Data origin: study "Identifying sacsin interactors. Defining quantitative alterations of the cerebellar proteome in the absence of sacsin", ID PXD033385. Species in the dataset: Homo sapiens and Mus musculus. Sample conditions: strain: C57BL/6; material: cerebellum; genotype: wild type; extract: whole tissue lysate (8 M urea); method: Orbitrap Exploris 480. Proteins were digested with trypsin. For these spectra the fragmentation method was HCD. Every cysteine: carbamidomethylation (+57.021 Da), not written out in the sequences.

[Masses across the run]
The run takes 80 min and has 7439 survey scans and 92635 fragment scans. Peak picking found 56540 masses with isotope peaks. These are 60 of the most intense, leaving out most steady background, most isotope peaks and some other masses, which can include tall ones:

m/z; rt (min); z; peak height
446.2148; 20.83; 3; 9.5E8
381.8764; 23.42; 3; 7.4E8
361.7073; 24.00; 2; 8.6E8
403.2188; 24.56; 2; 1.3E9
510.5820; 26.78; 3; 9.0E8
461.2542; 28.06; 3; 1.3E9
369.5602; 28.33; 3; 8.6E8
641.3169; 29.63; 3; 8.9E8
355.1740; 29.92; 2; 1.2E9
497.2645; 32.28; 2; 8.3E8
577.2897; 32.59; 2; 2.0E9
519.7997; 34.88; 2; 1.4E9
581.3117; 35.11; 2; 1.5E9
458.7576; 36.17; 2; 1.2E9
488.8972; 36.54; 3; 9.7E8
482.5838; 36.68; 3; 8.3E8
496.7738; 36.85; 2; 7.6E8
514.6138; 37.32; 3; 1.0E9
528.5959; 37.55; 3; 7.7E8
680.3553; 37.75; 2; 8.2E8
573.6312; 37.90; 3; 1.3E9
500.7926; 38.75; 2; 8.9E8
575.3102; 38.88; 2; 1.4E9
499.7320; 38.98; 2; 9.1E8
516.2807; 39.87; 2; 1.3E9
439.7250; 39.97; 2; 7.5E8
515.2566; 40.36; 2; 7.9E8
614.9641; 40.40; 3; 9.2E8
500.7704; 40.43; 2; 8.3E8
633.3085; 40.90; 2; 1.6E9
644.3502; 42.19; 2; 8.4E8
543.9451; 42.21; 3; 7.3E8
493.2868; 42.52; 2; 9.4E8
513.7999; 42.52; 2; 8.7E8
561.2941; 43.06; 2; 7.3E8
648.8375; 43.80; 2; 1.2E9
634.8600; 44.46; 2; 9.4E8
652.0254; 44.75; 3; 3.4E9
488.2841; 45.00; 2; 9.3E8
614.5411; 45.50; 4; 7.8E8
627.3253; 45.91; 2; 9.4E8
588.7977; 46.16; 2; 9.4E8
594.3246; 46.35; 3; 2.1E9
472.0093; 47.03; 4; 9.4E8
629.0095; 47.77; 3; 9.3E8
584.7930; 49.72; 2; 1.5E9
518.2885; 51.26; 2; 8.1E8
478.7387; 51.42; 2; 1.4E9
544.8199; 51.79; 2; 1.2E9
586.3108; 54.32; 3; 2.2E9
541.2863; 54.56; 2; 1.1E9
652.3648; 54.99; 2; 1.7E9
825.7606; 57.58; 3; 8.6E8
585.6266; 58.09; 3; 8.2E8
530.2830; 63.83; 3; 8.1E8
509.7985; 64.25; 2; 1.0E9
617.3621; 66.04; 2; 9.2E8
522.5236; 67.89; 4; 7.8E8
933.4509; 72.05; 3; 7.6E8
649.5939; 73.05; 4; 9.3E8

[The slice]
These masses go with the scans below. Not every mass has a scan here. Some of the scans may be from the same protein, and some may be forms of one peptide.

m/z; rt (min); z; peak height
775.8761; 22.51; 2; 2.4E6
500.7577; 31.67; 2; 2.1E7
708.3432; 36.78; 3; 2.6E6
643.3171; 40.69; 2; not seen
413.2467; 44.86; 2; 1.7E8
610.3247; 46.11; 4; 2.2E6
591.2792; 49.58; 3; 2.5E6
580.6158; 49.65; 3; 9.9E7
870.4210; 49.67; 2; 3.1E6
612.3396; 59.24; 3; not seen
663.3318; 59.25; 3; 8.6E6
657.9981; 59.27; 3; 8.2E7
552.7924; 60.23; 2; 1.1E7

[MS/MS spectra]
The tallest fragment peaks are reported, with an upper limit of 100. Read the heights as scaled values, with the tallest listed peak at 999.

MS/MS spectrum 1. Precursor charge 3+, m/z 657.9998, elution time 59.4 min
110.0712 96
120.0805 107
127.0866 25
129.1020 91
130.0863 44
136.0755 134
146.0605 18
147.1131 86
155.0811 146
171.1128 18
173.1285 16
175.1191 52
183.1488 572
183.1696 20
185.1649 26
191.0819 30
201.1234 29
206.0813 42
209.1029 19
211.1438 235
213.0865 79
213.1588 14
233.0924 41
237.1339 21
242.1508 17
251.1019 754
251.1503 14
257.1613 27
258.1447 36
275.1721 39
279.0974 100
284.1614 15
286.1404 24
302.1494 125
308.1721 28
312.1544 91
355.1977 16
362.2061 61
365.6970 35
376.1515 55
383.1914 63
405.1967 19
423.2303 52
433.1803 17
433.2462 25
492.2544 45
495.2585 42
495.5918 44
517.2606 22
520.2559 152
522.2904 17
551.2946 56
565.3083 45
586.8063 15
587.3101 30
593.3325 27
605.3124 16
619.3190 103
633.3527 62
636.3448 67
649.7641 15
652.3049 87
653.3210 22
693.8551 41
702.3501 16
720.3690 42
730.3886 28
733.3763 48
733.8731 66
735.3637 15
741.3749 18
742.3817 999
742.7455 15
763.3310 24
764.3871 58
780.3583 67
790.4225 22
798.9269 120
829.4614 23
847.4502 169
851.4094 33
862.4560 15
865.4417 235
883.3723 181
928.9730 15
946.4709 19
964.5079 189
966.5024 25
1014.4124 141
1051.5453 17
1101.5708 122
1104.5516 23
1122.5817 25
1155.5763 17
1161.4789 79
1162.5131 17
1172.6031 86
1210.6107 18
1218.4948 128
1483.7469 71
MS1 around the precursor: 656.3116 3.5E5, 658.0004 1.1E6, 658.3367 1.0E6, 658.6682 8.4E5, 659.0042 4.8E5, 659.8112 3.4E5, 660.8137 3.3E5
Best hit: DYPLPDVAHVTMLSASQK [99%]
Ion assignments: immonium H (110.07), y1-H2O (129.10), y1-NH3 (130.09), immonium Y (136.08), y1 (147.11), internal-VA (171.11), internal-VT-CO (173.13), internal-PL-CO (183.15), internal-VT (201.12), internal-AH (209.10), internal-PL (211.14), internal-PD (213.09), internal-HV (237.13), a2 (251.10), y2-H2O (257.16), y2-NH3 (258.14), y2 (275.17), b2 (279.10), internal-DVA (286.14), y6-H2O++ (308.17), internal-PDV (312.15), y3 (362.21), b3 (376.15), internal-PDVA (383.19), y4 (433.25), internal-PLPDV (522.29), y10++ (551.29), y11++ (586.81), internal-PLPDVA (593.33), internal-PDVAHV (619.32), y6 (633.35), y12++ (636.34), y13++ (693.86), y14-H2O++ (733.38), y14-NH3++ (733.87), y14++ (742.38), y7 (764.39), y15-NH3++ (790.42), y15++ (798.93), y16++ (847.45), y8 (865.44), y17++ (928.97), y9 (964.51), y10 (1101.57), y11-NH3 (1155.58), y11 (1172.60), y14 (1483.75)

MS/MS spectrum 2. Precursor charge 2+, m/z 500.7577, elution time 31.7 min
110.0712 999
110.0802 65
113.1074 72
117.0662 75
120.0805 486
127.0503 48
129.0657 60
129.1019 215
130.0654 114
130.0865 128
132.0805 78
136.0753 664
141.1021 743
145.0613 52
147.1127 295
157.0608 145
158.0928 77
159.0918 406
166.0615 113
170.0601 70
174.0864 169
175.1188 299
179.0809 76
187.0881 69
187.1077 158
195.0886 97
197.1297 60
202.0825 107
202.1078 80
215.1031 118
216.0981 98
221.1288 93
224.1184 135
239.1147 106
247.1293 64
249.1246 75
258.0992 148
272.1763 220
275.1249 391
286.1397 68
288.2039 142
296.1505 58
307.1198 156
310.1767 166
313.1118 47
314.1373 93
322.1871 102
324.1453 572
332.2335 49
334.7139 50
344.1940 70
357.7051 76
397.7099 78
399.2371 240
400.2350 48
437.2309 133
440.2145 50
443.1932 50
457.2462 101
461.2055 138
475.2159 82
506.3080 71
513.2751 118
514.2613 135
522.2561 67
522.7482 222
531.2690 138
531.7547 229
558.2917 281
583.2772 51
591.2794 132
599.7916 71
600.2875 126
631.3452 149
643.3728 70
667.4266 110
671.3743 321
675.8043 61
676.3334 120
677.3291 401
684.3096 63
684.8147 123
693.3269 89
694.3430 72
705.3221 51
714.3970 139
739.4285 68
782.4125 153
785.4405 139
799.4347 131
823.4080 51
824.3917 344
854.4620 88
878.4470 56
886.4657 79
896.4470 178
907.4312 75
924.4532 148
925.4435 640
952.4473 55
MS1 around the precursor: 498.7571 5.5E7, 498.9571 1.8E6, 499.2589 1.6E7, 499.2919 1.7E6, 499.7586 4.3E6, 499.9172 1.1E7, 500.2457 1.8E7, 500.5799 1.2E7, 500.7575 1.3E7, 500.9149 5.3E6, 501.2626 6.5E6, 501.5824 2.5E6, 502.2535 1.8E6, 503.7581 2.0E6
Best hit: NSQLTFYK [99%]
Ion assignments: immonium F (120.08), y1-H2O (129.10), y1-NH3 (130.09), immonium Y (136.08), y1 (147.11), a2 (174.09), b2 (202.08), y2 (310.18), b3-NH3 (313.11), y3-NH3 (440.21), y3 (457.25), y4 (558.29), y5 (671.37), y6-NH3 (782.41), y6 (799.43), y7 (886.47)

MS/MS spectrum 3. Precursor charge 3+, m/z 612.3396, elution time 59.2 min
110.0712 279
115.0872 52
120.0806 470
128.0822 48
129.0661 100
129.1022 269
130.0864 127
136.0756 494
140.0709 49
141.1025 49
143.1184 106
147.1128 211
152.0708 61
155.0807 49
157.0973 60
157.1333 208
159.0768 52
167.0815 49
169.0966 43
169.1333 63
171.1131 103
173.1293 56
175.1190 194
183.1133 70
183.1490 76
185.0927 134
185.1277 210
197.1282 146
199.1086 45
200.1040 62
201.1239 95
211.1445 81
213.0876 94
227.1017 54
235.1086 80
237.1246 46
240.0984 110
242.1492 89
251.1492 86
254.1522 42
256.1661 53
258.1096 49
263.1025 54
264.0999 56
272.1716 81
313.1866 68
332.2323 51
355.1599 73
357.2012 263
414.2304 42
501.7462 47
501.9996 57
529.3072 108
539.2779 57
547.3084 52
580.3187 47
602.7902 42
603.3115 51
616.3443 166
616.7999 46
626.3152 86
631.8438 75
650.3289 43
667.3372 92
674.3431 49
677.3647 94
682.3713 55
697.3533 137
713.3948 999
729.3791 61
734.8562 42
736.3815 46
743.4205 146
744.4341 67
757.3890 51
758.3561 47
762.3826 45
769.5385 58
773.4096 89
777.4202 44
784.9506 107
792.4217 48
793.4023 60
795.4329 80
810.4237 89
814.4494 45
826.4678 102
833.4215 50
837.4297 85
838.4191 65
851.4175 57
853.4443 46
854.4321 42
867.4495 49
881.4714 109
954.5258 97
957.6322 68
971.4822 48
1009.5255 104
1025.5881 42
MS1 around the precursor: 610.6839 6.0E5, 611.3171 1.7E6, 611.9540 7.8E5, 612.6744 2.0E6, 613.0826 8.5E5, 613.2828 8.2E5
Best hit: ALASPEQLAQLPSSGLPR [99%]
Ion assignments: a2 (157.13), y1 (175.12), b2 (185.13), b3 (256.17), y2 (272.17), internal-QLA (313.19), internal-PEQ (355.16), y7++ (357.20), y5 (529.31), y6 (616.34), internal-PEQLAQ (667.34), b7 (697.35), y7 (713.39), b8-H2O (792.42), b8-NH3 (793.40), b8 (810.42), y8 (826.47), b9 (881.47), y9 (954.53), b10 (1009.53), y10 (1025.59)

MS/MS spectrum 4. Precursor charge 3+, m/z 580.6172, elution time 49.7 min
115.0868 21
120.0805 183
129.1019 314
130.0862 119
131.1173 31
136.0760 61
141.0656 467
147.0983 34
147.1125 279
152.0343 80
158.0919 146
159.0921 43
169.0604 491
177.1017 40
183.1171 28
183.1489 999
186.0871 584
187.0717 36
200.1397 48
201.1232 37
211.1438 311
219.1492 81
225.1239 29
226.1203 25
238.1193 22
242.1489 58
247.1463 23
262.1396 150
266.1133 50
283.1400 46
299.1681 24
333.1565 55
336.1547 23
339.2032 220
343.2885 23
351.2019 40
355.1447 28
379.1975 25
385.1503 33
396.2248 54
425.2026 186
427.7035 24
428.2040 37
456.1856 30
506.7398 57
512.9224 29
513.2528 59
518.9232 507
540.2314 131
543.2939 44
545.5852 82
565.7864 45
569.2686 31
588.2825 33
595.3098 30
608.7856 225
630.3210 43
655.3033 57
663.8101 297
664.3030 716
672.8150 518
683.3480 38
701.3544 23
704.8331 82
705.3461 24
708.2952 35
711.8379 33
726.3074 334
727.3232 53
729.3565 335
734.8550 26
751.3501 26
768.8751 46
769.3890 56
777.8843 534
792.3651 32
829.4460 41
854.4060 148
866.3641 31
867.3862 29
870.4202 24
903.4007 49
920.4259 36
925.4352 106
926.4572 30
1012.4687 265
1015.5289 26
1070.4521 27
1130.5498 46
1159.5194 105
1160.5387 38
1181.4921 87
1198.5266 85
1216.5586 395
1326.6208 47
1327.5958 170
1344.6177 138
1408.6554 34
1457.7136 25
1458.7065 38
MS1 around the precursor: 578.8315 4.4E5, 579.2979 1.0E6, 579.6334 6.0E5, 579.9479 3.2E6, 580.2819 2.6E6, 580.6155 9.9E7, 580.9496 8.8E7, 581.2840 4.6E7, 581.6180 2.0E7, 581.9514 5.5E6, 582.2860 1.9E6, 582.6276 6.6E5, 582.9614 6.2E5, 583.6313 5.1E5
Best hit: ANPIQGFSAKWDYDK [99%]
Ion assignments: immonium F (120.08), y1-H2O (129.10), y1-NH3 (130.09), immonium Y (136.08), y1 (147.11), a2 (158.09), immonium W (159.09), b2-NH3 (169.06), internal-PI-CO (183.15), b2 (186.09), internal-AK (200.14), internal-PI (211.14), internal-IQ (242.15), y2 (262.14), b3-NH3 (266.11), b3 (283.14), internal-QGF (333.16), internal-PIQ (339.20), y5-NH3++ (355.14), b4-NH3 (379.20), b4 (396.22), y3 (425.20), y6++ (427.70), y8++ (506.74), y13+++ (518.92), y4 (540.23), internal-PIQGF (543.29), y10++ (608.79), internal-PIQGFS (630.32), y11-H2O++ (663.81), y11-NH3++ (664.30), y11++ (672.82), y5-H2O (708.30), y5 (726.31), y12++ (729.36), y13-H2O++ (768.88), y13++ (777.88), y6 (854.41), precursor++ (870.42), y7 (925.44), y8 (1012.47), y10 (1216.56), y11-H2O (1326.62), y11-NH3 (1327.60), y11 (1344.62), y12 (1457.71), y12 M+1 (1458.71)

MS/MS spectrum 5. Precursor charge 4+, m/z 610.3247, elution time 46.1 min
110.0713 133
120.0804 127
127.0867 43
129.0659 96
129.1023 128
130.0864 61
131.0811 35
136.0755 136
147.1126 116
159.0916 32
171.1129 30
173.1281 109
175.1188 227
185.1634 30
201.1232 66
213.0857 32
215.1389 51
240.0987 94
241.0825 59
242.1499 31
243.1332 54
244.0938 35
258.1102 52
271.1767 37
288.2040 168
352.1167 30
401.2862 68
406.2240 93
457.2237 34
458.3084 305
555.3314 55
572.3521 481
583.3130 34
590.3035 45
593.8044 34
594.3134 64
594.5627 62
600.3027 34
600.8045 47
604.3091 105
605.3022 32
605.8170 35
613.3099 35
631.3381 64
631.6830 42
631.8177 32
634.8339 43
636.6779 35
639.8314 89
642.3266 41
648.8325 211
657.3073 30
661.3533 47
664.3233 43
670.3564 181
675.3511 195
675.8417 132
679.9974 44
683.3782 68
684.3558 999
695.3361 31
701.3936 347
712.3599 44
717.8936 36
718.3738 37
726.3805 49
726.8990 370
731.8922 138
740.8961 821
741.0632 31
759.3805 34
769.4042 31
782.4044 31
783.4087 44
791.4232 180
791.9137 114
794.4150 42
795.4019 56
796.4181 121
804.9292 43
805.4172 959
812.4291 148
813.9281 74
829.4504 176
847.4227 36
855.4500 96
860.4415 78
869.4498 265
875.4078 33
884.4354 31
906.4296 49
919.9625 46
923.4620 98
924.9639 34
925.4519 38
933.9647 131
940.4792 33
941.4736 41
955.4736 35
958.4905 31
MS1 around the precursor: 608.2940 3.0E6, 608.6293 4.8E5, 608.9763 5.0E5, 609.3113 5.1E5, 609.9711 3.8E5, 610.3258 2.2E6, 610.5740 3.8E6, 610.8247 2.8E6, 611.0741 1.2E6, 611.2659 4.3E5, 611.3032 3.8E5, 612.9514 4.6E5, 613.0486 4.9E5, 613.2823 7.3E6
Best hit: EQIRDLAERNAALEQENGLLR [99%]
Ion assignments: internal-GL (171.11), y1 (175.12), internal-LE-CO (215.14), b2-H2O (240.10), b2-NH3 (241.08), internal-QI (242.15), internal-LE (243.13), internal-EN (244.09), b2 (258.11), y2-NH3 (271.18), y2 (288.20), y3 (401.29), y7-H2O++ (406.22), y4 (458.31), y5-NH3 (555.33), y5 (572.35), b10-H2O++ (604.31), precursor-H2O++++ (605.82), b10++ (613.31), b11-H2O++ (639.83), b5 (642.33), b11++ (648.83), b12-H2O++ (675.35), b12-NH3++ (675.84), b18+++ (680.00), y6-H2O (683.38), b12++ (684.36), y6 (701.39), b13-H2O++ (731.89), b13++ (740.90), b14-H2O++ (796.42), b14++ (805.42), y7-NH3 (812.43), y7 (829.45), b15-H2O++ (860.44), b15++ (869.45), b16-H2O++ (924.96), b16-NH3++ (925.45), b16++ (933.96), y8-H2O (940.48), y8-NH3 (941.47), b8 (955.47), y8 (958.49)

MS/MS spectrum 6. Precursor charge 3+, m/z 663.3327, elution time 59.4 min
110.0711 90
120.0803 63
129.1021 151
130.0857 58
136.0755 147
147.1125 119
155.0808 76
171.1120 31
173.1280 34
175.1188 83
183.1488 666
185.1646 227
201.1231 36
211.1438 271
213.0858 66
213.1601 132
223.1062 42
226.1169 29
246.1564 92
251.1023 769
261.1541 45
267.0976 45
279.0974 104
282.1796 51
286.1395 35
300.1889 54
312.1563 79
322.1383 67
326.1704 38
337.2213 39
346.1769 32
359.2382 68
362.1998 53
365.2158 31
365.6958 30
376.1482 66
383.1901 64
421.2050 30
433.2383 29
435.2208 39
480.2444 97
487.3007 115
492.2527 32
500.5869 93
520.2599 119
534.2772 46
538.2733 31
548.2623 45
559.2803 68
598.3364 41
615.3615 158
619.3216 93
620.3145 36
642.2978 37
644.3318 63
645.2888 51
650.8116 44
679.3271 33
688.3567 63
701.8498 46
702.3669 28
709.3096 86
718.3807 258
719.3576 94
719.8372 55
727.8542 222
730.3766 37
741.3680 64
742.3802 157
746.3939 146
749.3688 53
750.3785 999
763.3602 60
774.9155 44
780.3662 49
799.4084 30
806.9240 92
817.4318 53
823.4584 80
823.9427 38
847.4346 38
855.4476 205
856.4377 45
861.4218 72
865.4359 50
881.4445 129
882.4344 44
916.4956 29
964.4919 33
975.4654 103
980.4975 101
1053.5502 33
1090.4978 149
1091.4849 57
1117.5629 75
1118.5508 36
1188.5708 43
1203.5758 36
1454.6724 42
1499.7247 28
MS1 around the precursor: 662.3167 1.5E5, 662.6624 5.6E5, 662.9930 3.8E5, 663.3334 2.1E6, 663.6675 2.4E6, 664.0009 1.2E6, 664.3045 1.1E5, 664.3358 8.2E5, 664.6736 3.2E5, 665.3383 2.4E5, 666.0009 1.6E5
Best hit: VLSYAPGPLDNDMQQLAR [90%]
Ion assignments: immonium Y (136.08), y1 (175.12), a2 (185.16), b2 (213.16), internal-APG (226.12), y2 (246.16), b3-H2O (282.18), b3 (300.19), internal-SYA (322.14), internal-PLD (326.17), y3 (359.24), internal-PGPL (365.22), internal-GPLD (383.19), internal-LSYA (435.22), internal-PGPLD (480.24), y4 (487.30), y5-NH3 (598.34), y5 (615.36), y11-NH3++ (642.30), y11++ (650.81), y12++ (679.33), b7 (688.36), y13++ (727.85), y6 (746.39), y14++ (763.36), y7 (861.42), y8 (975.47), y9 (1090.50), y10 (1203.58)

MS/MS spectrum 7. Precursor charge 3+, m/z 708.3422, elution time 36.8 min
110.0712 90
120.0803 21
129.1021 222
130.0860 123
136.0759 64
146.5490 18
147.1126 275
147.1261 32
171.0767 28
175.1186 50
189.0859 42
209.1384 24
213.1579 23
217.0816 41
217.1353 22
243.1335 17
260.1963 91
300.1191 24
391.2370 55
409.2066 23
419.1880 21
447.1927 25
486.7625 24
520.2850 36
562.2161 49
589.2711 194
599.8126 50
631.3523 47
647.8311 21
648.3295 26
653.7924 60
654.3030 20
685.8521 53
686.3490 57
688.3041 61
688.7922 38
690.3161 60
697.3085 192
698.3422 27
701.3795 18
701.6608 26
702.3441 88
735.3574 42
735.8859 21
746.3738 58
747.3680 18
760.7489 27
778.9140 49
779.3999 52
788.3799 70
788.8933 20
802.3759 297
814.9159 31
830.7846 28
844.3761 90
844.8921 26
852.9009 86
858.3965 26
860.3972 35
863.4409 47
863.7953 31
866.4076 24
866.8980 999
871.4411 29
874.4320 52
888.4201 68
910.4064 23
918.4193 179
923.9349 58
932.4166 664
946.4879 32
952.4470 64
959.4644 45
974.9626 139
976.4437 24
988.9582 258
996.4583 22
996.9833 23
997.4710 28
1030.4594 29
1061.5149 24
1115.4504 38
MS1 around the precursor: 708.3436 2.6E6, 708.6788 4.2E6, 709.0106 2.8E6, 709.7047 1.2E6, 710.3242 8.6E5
Best hit: STAFRGDRGNDESPIEMIK [99%]
Ion assignments: immonium F (120.08), y1-H2O (129.10), y1-NH3 (130.09), y1 (147.11), b2-H2O (171.08), b2 (189.09), internal-ES (217.08), internal-IE (243.13), y2 (260.20), y3 (391.24), b11++ (589.27), b12++ (653.79), b13-H2O++ (688.30), b13-NH3++ (688.79), b13++ (697.31), precursor-H2O+++ (702.34), b15++ (802.38), b16++ (866.90), y16-NH3++ (923.93), b17++ (932.42), y8 (946.49), y17-NH3++ (959.46), b18++ (988.96), y9 (1061.51)

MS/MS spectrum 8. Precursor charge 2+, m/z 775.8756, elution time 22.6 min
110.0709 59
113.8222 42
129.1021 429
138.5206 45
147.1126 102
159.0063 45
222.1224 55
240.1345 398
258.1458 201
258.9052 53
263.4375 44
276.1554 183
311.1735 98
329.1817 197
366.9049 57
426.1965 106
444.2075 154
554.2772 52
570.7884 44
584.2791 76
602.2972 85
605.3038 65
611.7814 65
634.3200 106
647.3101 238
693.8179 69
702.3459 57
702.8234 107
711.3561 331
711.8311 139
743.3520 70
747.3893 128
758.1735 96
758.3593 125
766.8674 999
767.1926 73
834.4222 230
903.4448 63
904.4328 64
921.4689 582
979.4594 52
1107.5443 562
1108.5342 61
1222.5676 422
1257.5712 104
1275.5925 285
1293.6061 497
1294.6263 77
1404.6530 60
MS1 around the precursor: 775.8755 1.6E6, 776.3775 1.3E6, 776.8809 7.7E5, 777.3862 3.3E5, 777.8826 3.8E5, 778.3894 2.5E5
Best hit: EKADWSSLSRDEK [99%]
Ion assignments: y1-H2O (129.10), y1 (147.11), b2-H2O (240.13), b2 (258.15), y2 (276.16), b3-H2O (311.17), b3 (329.18), b4-H2O (426.20), b4 (444.21), y9++ (554.28), y10++ (611.78), y5 (634.32), y11++ (647.31), b12-H2O++ (693.82), y12-H2O++ (702.35), b12++ (702.82), y12++ (711.36), y6 (747.39), precursor-H2O++ (766.87), y7 (834.42), y8-H2O (903.44), y8-NH3 (904.43), y8 (921.47), y9 (1107.54), y10 (1222.57), b11-H2O (1257.57), b11 (1275.59), y11 (1293.61), b12 (1404.65)

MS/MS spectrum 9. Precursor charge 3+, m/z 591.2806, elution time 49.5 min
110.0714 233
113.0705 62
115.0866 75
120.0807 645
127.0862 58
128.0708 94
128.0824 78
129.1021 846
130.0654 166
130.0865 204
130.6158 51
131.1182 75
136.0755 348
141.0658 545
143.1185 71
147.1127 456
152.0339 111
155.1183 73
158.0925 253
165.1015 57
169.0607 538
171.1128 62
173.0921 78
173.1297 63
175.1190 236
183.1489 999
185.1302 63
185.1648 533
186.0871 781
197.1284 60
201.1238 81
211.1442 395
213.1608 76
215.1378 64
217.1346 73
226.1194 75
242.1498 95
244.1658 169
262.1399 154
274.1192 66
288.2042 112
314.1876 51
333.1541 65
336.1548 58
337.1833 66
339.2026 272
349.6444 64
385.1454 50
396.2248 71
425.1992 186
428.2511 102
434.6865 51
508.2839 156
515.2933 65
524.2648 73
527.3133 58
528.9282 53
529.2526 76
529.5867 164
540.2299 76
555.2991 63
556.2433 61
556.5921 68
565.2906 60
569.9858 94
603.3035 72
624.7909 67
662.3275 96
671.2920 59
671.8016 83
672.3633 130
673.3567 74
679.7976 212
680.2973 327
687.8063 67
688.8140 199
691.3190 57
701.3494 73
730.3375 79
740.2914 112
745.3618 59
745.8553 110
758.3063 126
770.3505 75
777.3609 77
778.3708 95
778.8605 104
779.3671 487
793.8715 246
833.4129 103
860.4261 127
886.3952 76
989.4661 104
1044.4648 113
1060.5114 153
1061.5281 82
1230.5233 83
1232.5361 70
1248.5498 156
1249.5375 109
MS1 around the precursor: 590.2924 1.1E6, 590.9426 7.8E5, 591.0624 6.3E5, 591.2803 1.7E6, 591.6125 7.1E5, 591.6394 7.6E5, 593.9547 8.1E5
Against scan 4, this peptide measures about 31.99 Da heavier. Recurring here: scan 4's b2, b4, y1, y2, y3 and y4. Shifted by that mass, divided by the ion's charge: that scan's y5 to 758.31, y6 to 886.40, y8 to 1044.46, y10 to 1248.55, y10++ to 624.79.
Best hit: ANPIQGFSAKW(diox)DYDK [90%]
Ion assignments: immonium F (120.08), y1-H2O (129.10), y1-NH3 (130.09), immonium Y (136.08), y1 (147.11), a2 (158.09), b2-NH3 (169.06), b2 (186.09), y2 (262.14), internal-QGF (333.15), internal-PIQ (339.20), b4 (396.22), y3 (425.20), y13+++ (529.59), y4 (540.23), y10++ (624.79), y11-H2O++ (679.80), y11-NH3++ (680.30), y11++ (688.81), y5-H2O (740.29), y12++ (745.36), y5 (758.31), y13++ (793.87), y6 (886.40), y8 (1044.46), y10-H2O (1230.52), y10 (1248.55)

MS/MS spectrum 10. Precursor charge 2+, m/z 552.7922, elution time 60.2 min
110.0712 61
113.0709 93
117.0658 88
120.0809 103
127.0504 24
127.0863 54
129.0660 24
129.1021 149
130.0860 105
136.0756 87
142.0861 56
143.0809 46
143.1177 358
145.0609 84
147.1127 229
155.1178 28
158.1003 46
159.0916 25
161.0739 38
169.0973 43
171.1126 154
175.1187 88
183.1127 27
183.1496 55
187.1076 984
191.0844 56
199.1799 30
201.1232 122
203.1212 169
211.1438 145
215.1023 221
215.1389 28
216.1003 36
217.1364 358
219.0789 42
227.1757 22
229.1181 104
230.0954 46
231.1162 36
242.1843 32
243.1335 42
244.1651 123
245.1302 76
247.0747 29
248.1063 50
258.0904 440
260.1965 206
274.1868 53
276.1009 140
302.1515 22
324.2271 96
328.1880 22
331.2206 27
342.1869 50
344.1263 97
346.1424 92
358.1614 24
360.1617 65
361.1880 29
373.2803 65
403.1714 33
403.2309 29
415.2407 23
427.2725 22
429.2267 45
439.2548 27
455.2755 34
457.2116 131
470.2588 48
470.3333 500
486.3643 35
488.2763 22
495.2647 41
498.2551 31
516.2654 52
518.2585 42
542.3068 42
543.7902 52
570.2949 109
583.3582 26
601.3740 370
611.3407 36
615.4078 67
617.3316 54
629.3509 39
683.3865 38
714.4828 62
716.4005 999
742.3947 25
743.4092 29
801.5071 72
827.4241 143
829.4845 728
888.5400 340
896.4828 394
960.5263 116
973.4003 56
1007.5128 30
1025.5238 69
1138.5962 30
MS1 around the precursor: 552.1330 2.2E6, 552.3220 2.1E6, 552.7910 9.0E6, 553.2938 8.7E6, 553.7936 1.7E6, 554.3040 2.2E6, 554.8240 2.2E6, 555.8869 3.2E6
Best hit: GSMIDMPLLK [99%]
Ion assignments: a2 (117.07), b2-H2O (127.05), y1-H2O (129.10), y1-NH3 (130.09), b2 (145.06), y1 (147.11), y2-H2O (242.18), a3 (248.11), b3-H2O (258.09), y2 (260.20), b3 (276.10), internal-PLL (324.23), internal-MPL (342.19), internal-DMP (344.13), y3 (373.28), internal-IDMP (457.21), y4 (470.33), precursor-H2O++ (543.79), y5 (601.37), y6 (716.40), y7 (829.48), y8 (960.53)
Likely co-fragmented peptide: DVSSVELLLK (2+), giving b2 (215.10), y4 (486.36), y5 (615.41), y7 (801.51), y8 (888.54)

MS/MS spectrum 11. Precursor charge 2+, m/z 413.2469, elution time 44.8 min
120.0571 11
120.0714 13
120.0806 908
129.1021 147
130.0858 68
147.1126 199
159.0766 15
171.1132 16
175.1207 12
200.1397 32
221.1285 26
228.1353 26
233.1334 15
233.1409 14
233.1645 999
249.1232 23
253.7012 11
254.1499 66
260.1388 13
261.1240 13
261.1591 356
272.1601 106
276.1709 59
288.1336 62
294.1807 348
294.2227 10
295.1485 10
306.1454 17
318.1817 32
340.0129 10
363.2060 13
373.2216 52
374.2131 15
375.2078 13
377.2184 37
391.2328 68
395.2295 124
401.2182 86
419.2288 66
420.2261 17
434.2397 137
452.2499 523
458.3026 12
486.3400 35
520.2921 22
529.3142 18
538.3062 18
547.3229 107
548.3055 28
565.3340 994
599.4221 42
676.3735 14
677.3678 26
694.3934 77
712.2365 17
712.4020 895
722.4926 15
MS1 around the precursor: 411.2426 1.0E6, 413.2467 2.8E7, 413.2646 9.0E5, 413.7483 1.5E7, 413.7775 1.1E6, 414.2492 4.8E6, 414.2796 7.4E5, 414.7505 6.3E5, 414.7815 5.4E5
Best hit: IFIGTFK [99%]
Ion assignments: immonium F (120.08), y1-H2O (129.10), y1-NH3 (130.09), y1 (147.11), internal-GT (159.08), internal-IG (171.11), internal-TF-CO (221.13), a2 (233.16), internal-TF (249.12), internal-IGT-H2O (254.15), b2 (261.16), internal-IGT (272.16), y2-H2O (276.17), internal-GTF-H2O (288.13), y2 (294.18), internal-GTF (306.15), internal-FIG (318.18), y3-H2O (377.22), y3 (395.23), internal-FIGT (419.23), y4-H2O (434.24), y4 (452.25), y5-H2O (547.32), y5-NH3 (548.31), y5 (565.33), y6-H2O (694.39), y6 (712.40)

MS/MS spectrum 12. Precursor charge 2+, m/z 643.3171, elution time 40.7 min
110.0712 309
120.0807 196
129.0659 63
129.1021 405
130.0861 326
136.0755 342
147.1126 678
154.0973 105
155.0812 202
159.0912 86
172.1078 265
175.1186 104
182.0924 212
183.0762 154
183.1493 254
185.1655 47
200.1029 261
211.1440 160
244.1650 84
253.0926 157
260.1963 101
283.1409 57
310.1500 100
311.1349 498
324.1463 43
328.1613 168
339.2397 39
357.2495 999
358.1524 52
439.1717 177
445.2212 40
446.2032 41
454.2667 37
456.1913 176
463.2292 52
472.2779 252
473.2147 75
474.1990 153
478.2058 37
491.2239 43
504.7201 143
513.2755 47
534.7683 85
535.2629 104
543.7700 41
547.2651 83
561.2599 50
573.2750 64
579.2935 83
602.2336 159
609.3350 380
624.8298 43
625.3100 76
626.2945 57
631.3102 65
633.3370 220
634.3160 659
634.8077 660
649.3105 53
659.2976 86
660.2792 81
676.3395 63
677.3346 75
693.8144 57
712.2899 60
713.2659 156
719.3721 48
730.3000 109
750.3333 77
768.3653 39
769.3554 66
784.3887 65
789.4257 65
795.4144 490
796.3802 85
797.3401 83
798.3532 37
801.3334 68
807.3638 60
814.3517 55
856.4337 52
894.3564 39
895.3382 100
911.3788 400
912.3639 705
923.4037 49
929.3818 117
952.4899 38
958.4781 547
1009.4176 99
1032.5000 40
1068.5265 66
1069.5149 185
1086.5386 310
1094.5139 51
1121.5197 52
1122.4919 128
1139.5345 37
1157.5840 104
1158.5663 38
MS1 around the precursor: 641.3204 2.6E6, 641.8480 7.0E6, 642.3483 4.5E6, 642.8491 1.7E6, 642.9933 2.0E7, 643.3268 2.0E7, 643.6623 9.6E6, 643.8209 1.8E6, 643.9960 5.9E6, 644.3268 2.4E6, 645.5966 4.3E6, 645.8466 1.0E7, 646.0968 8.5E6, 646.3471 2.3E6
Best hit: QAQYWHDPIK [99%]
Ion assignments: immonium H (110.07), y1-H2O (129.10), y1-NH3 (130.09), immonium Y (136.08), y1 (147.11), immonium W (159.09), a2 (172.11), b2-H2O (182.09), b2-NH3 (183.08), internal-PI-CO (183.15), b2 (200.10), internal-PI (211.14), internal-HD (253.09), y2 (260.20), b3-H2O (310.15), b3-NH3 (311.13), internal-WH (324.15), b3 (328.16), y3-H2O (339.24), y3 (357.25), internal-WHD (439.17), y4-H2O (454.27), b7-H2O++ (456.19), a4 (463.23), y4 (472.28), b4-H2O (473.21), b4-NH3 (474.20), internal-QYW (478.21), b4 (491.22), b8-H2O++ (504.72), y8-H2O++ (534.77), y8-NH3++ (535.26), y8++ (543.77), b9-H2O++ (561.26), y9++ (579.29), internal-YWHD (602.23), y5 (609.34), precursor-H2O++ (634.32), precursor-NH3++ (634.81), b5-H2O (659.30), b5-NH3 (660.28), y6 (795.41), b6-NH3 (797.34), b7-H2O (911.38), b7-NH3 (912.36), b7 (929.38), y7 (958.48), b8-NH3 (1009.42), y8-H2O (1068.53), y8-NH3 (1069.51), y8 (1086.54), b9-H2O (1121.52), b9-NH3 (1122.49), b9 (1139.53), y9 (1157.58)

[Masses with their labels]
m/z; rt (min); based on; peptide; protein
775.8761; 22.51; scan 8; EKADWSSLSRDEK; Cox4i1
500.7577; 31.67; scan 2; NSQLTFYK; Sptb
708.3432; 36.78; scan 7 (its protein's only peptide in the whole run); STAFRGDRGNDESPIEMIK; Wdr11 (rests on one peptide)
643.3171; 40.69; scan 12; QAQYWHDPIK; Ppt1
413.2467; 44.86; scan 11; IFIGTFK; Snrpb (or a close relative)
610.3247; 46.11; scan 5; EQIRDLAERNAALEQENGLLR; Tsc22d4
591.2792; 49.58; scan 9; ANPIQGFSAKW(diox)DYDK; Cox4i1
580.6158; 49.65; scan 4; ANPIQGFSAKWDYDK; Cox4i1
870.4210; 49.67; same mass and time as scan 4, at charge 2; ANPIQGFSAKWDYDK; Cox4i1
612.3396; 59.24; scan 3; ALASPEQLAQLPSSGLPR; Tsc22d4
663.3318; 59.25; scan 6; VLSYAPGPLDNDMQQLAR; Spr
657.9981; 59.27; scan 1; DYPLPDVAHVTMLSASQK; Cox4i1
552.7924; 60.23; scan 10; GSMIDMPLLK; Clybl

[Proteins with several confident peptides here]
- Scans 1, 4, 8 and 9: 3 peptides of Cytochrome c oxidase subunit 4 isoform 1, mitochondrial (Cox4i1, P19783). These scans cover residues 43-60, 66-78 and 150-164 of its 169 residues.
- Scans 3 and 5: 2 peptides of Tsc22 domain family, member 4 (Tsc22d4, D3YZZ4). These scans cover residues 119-157 of its 168 residues.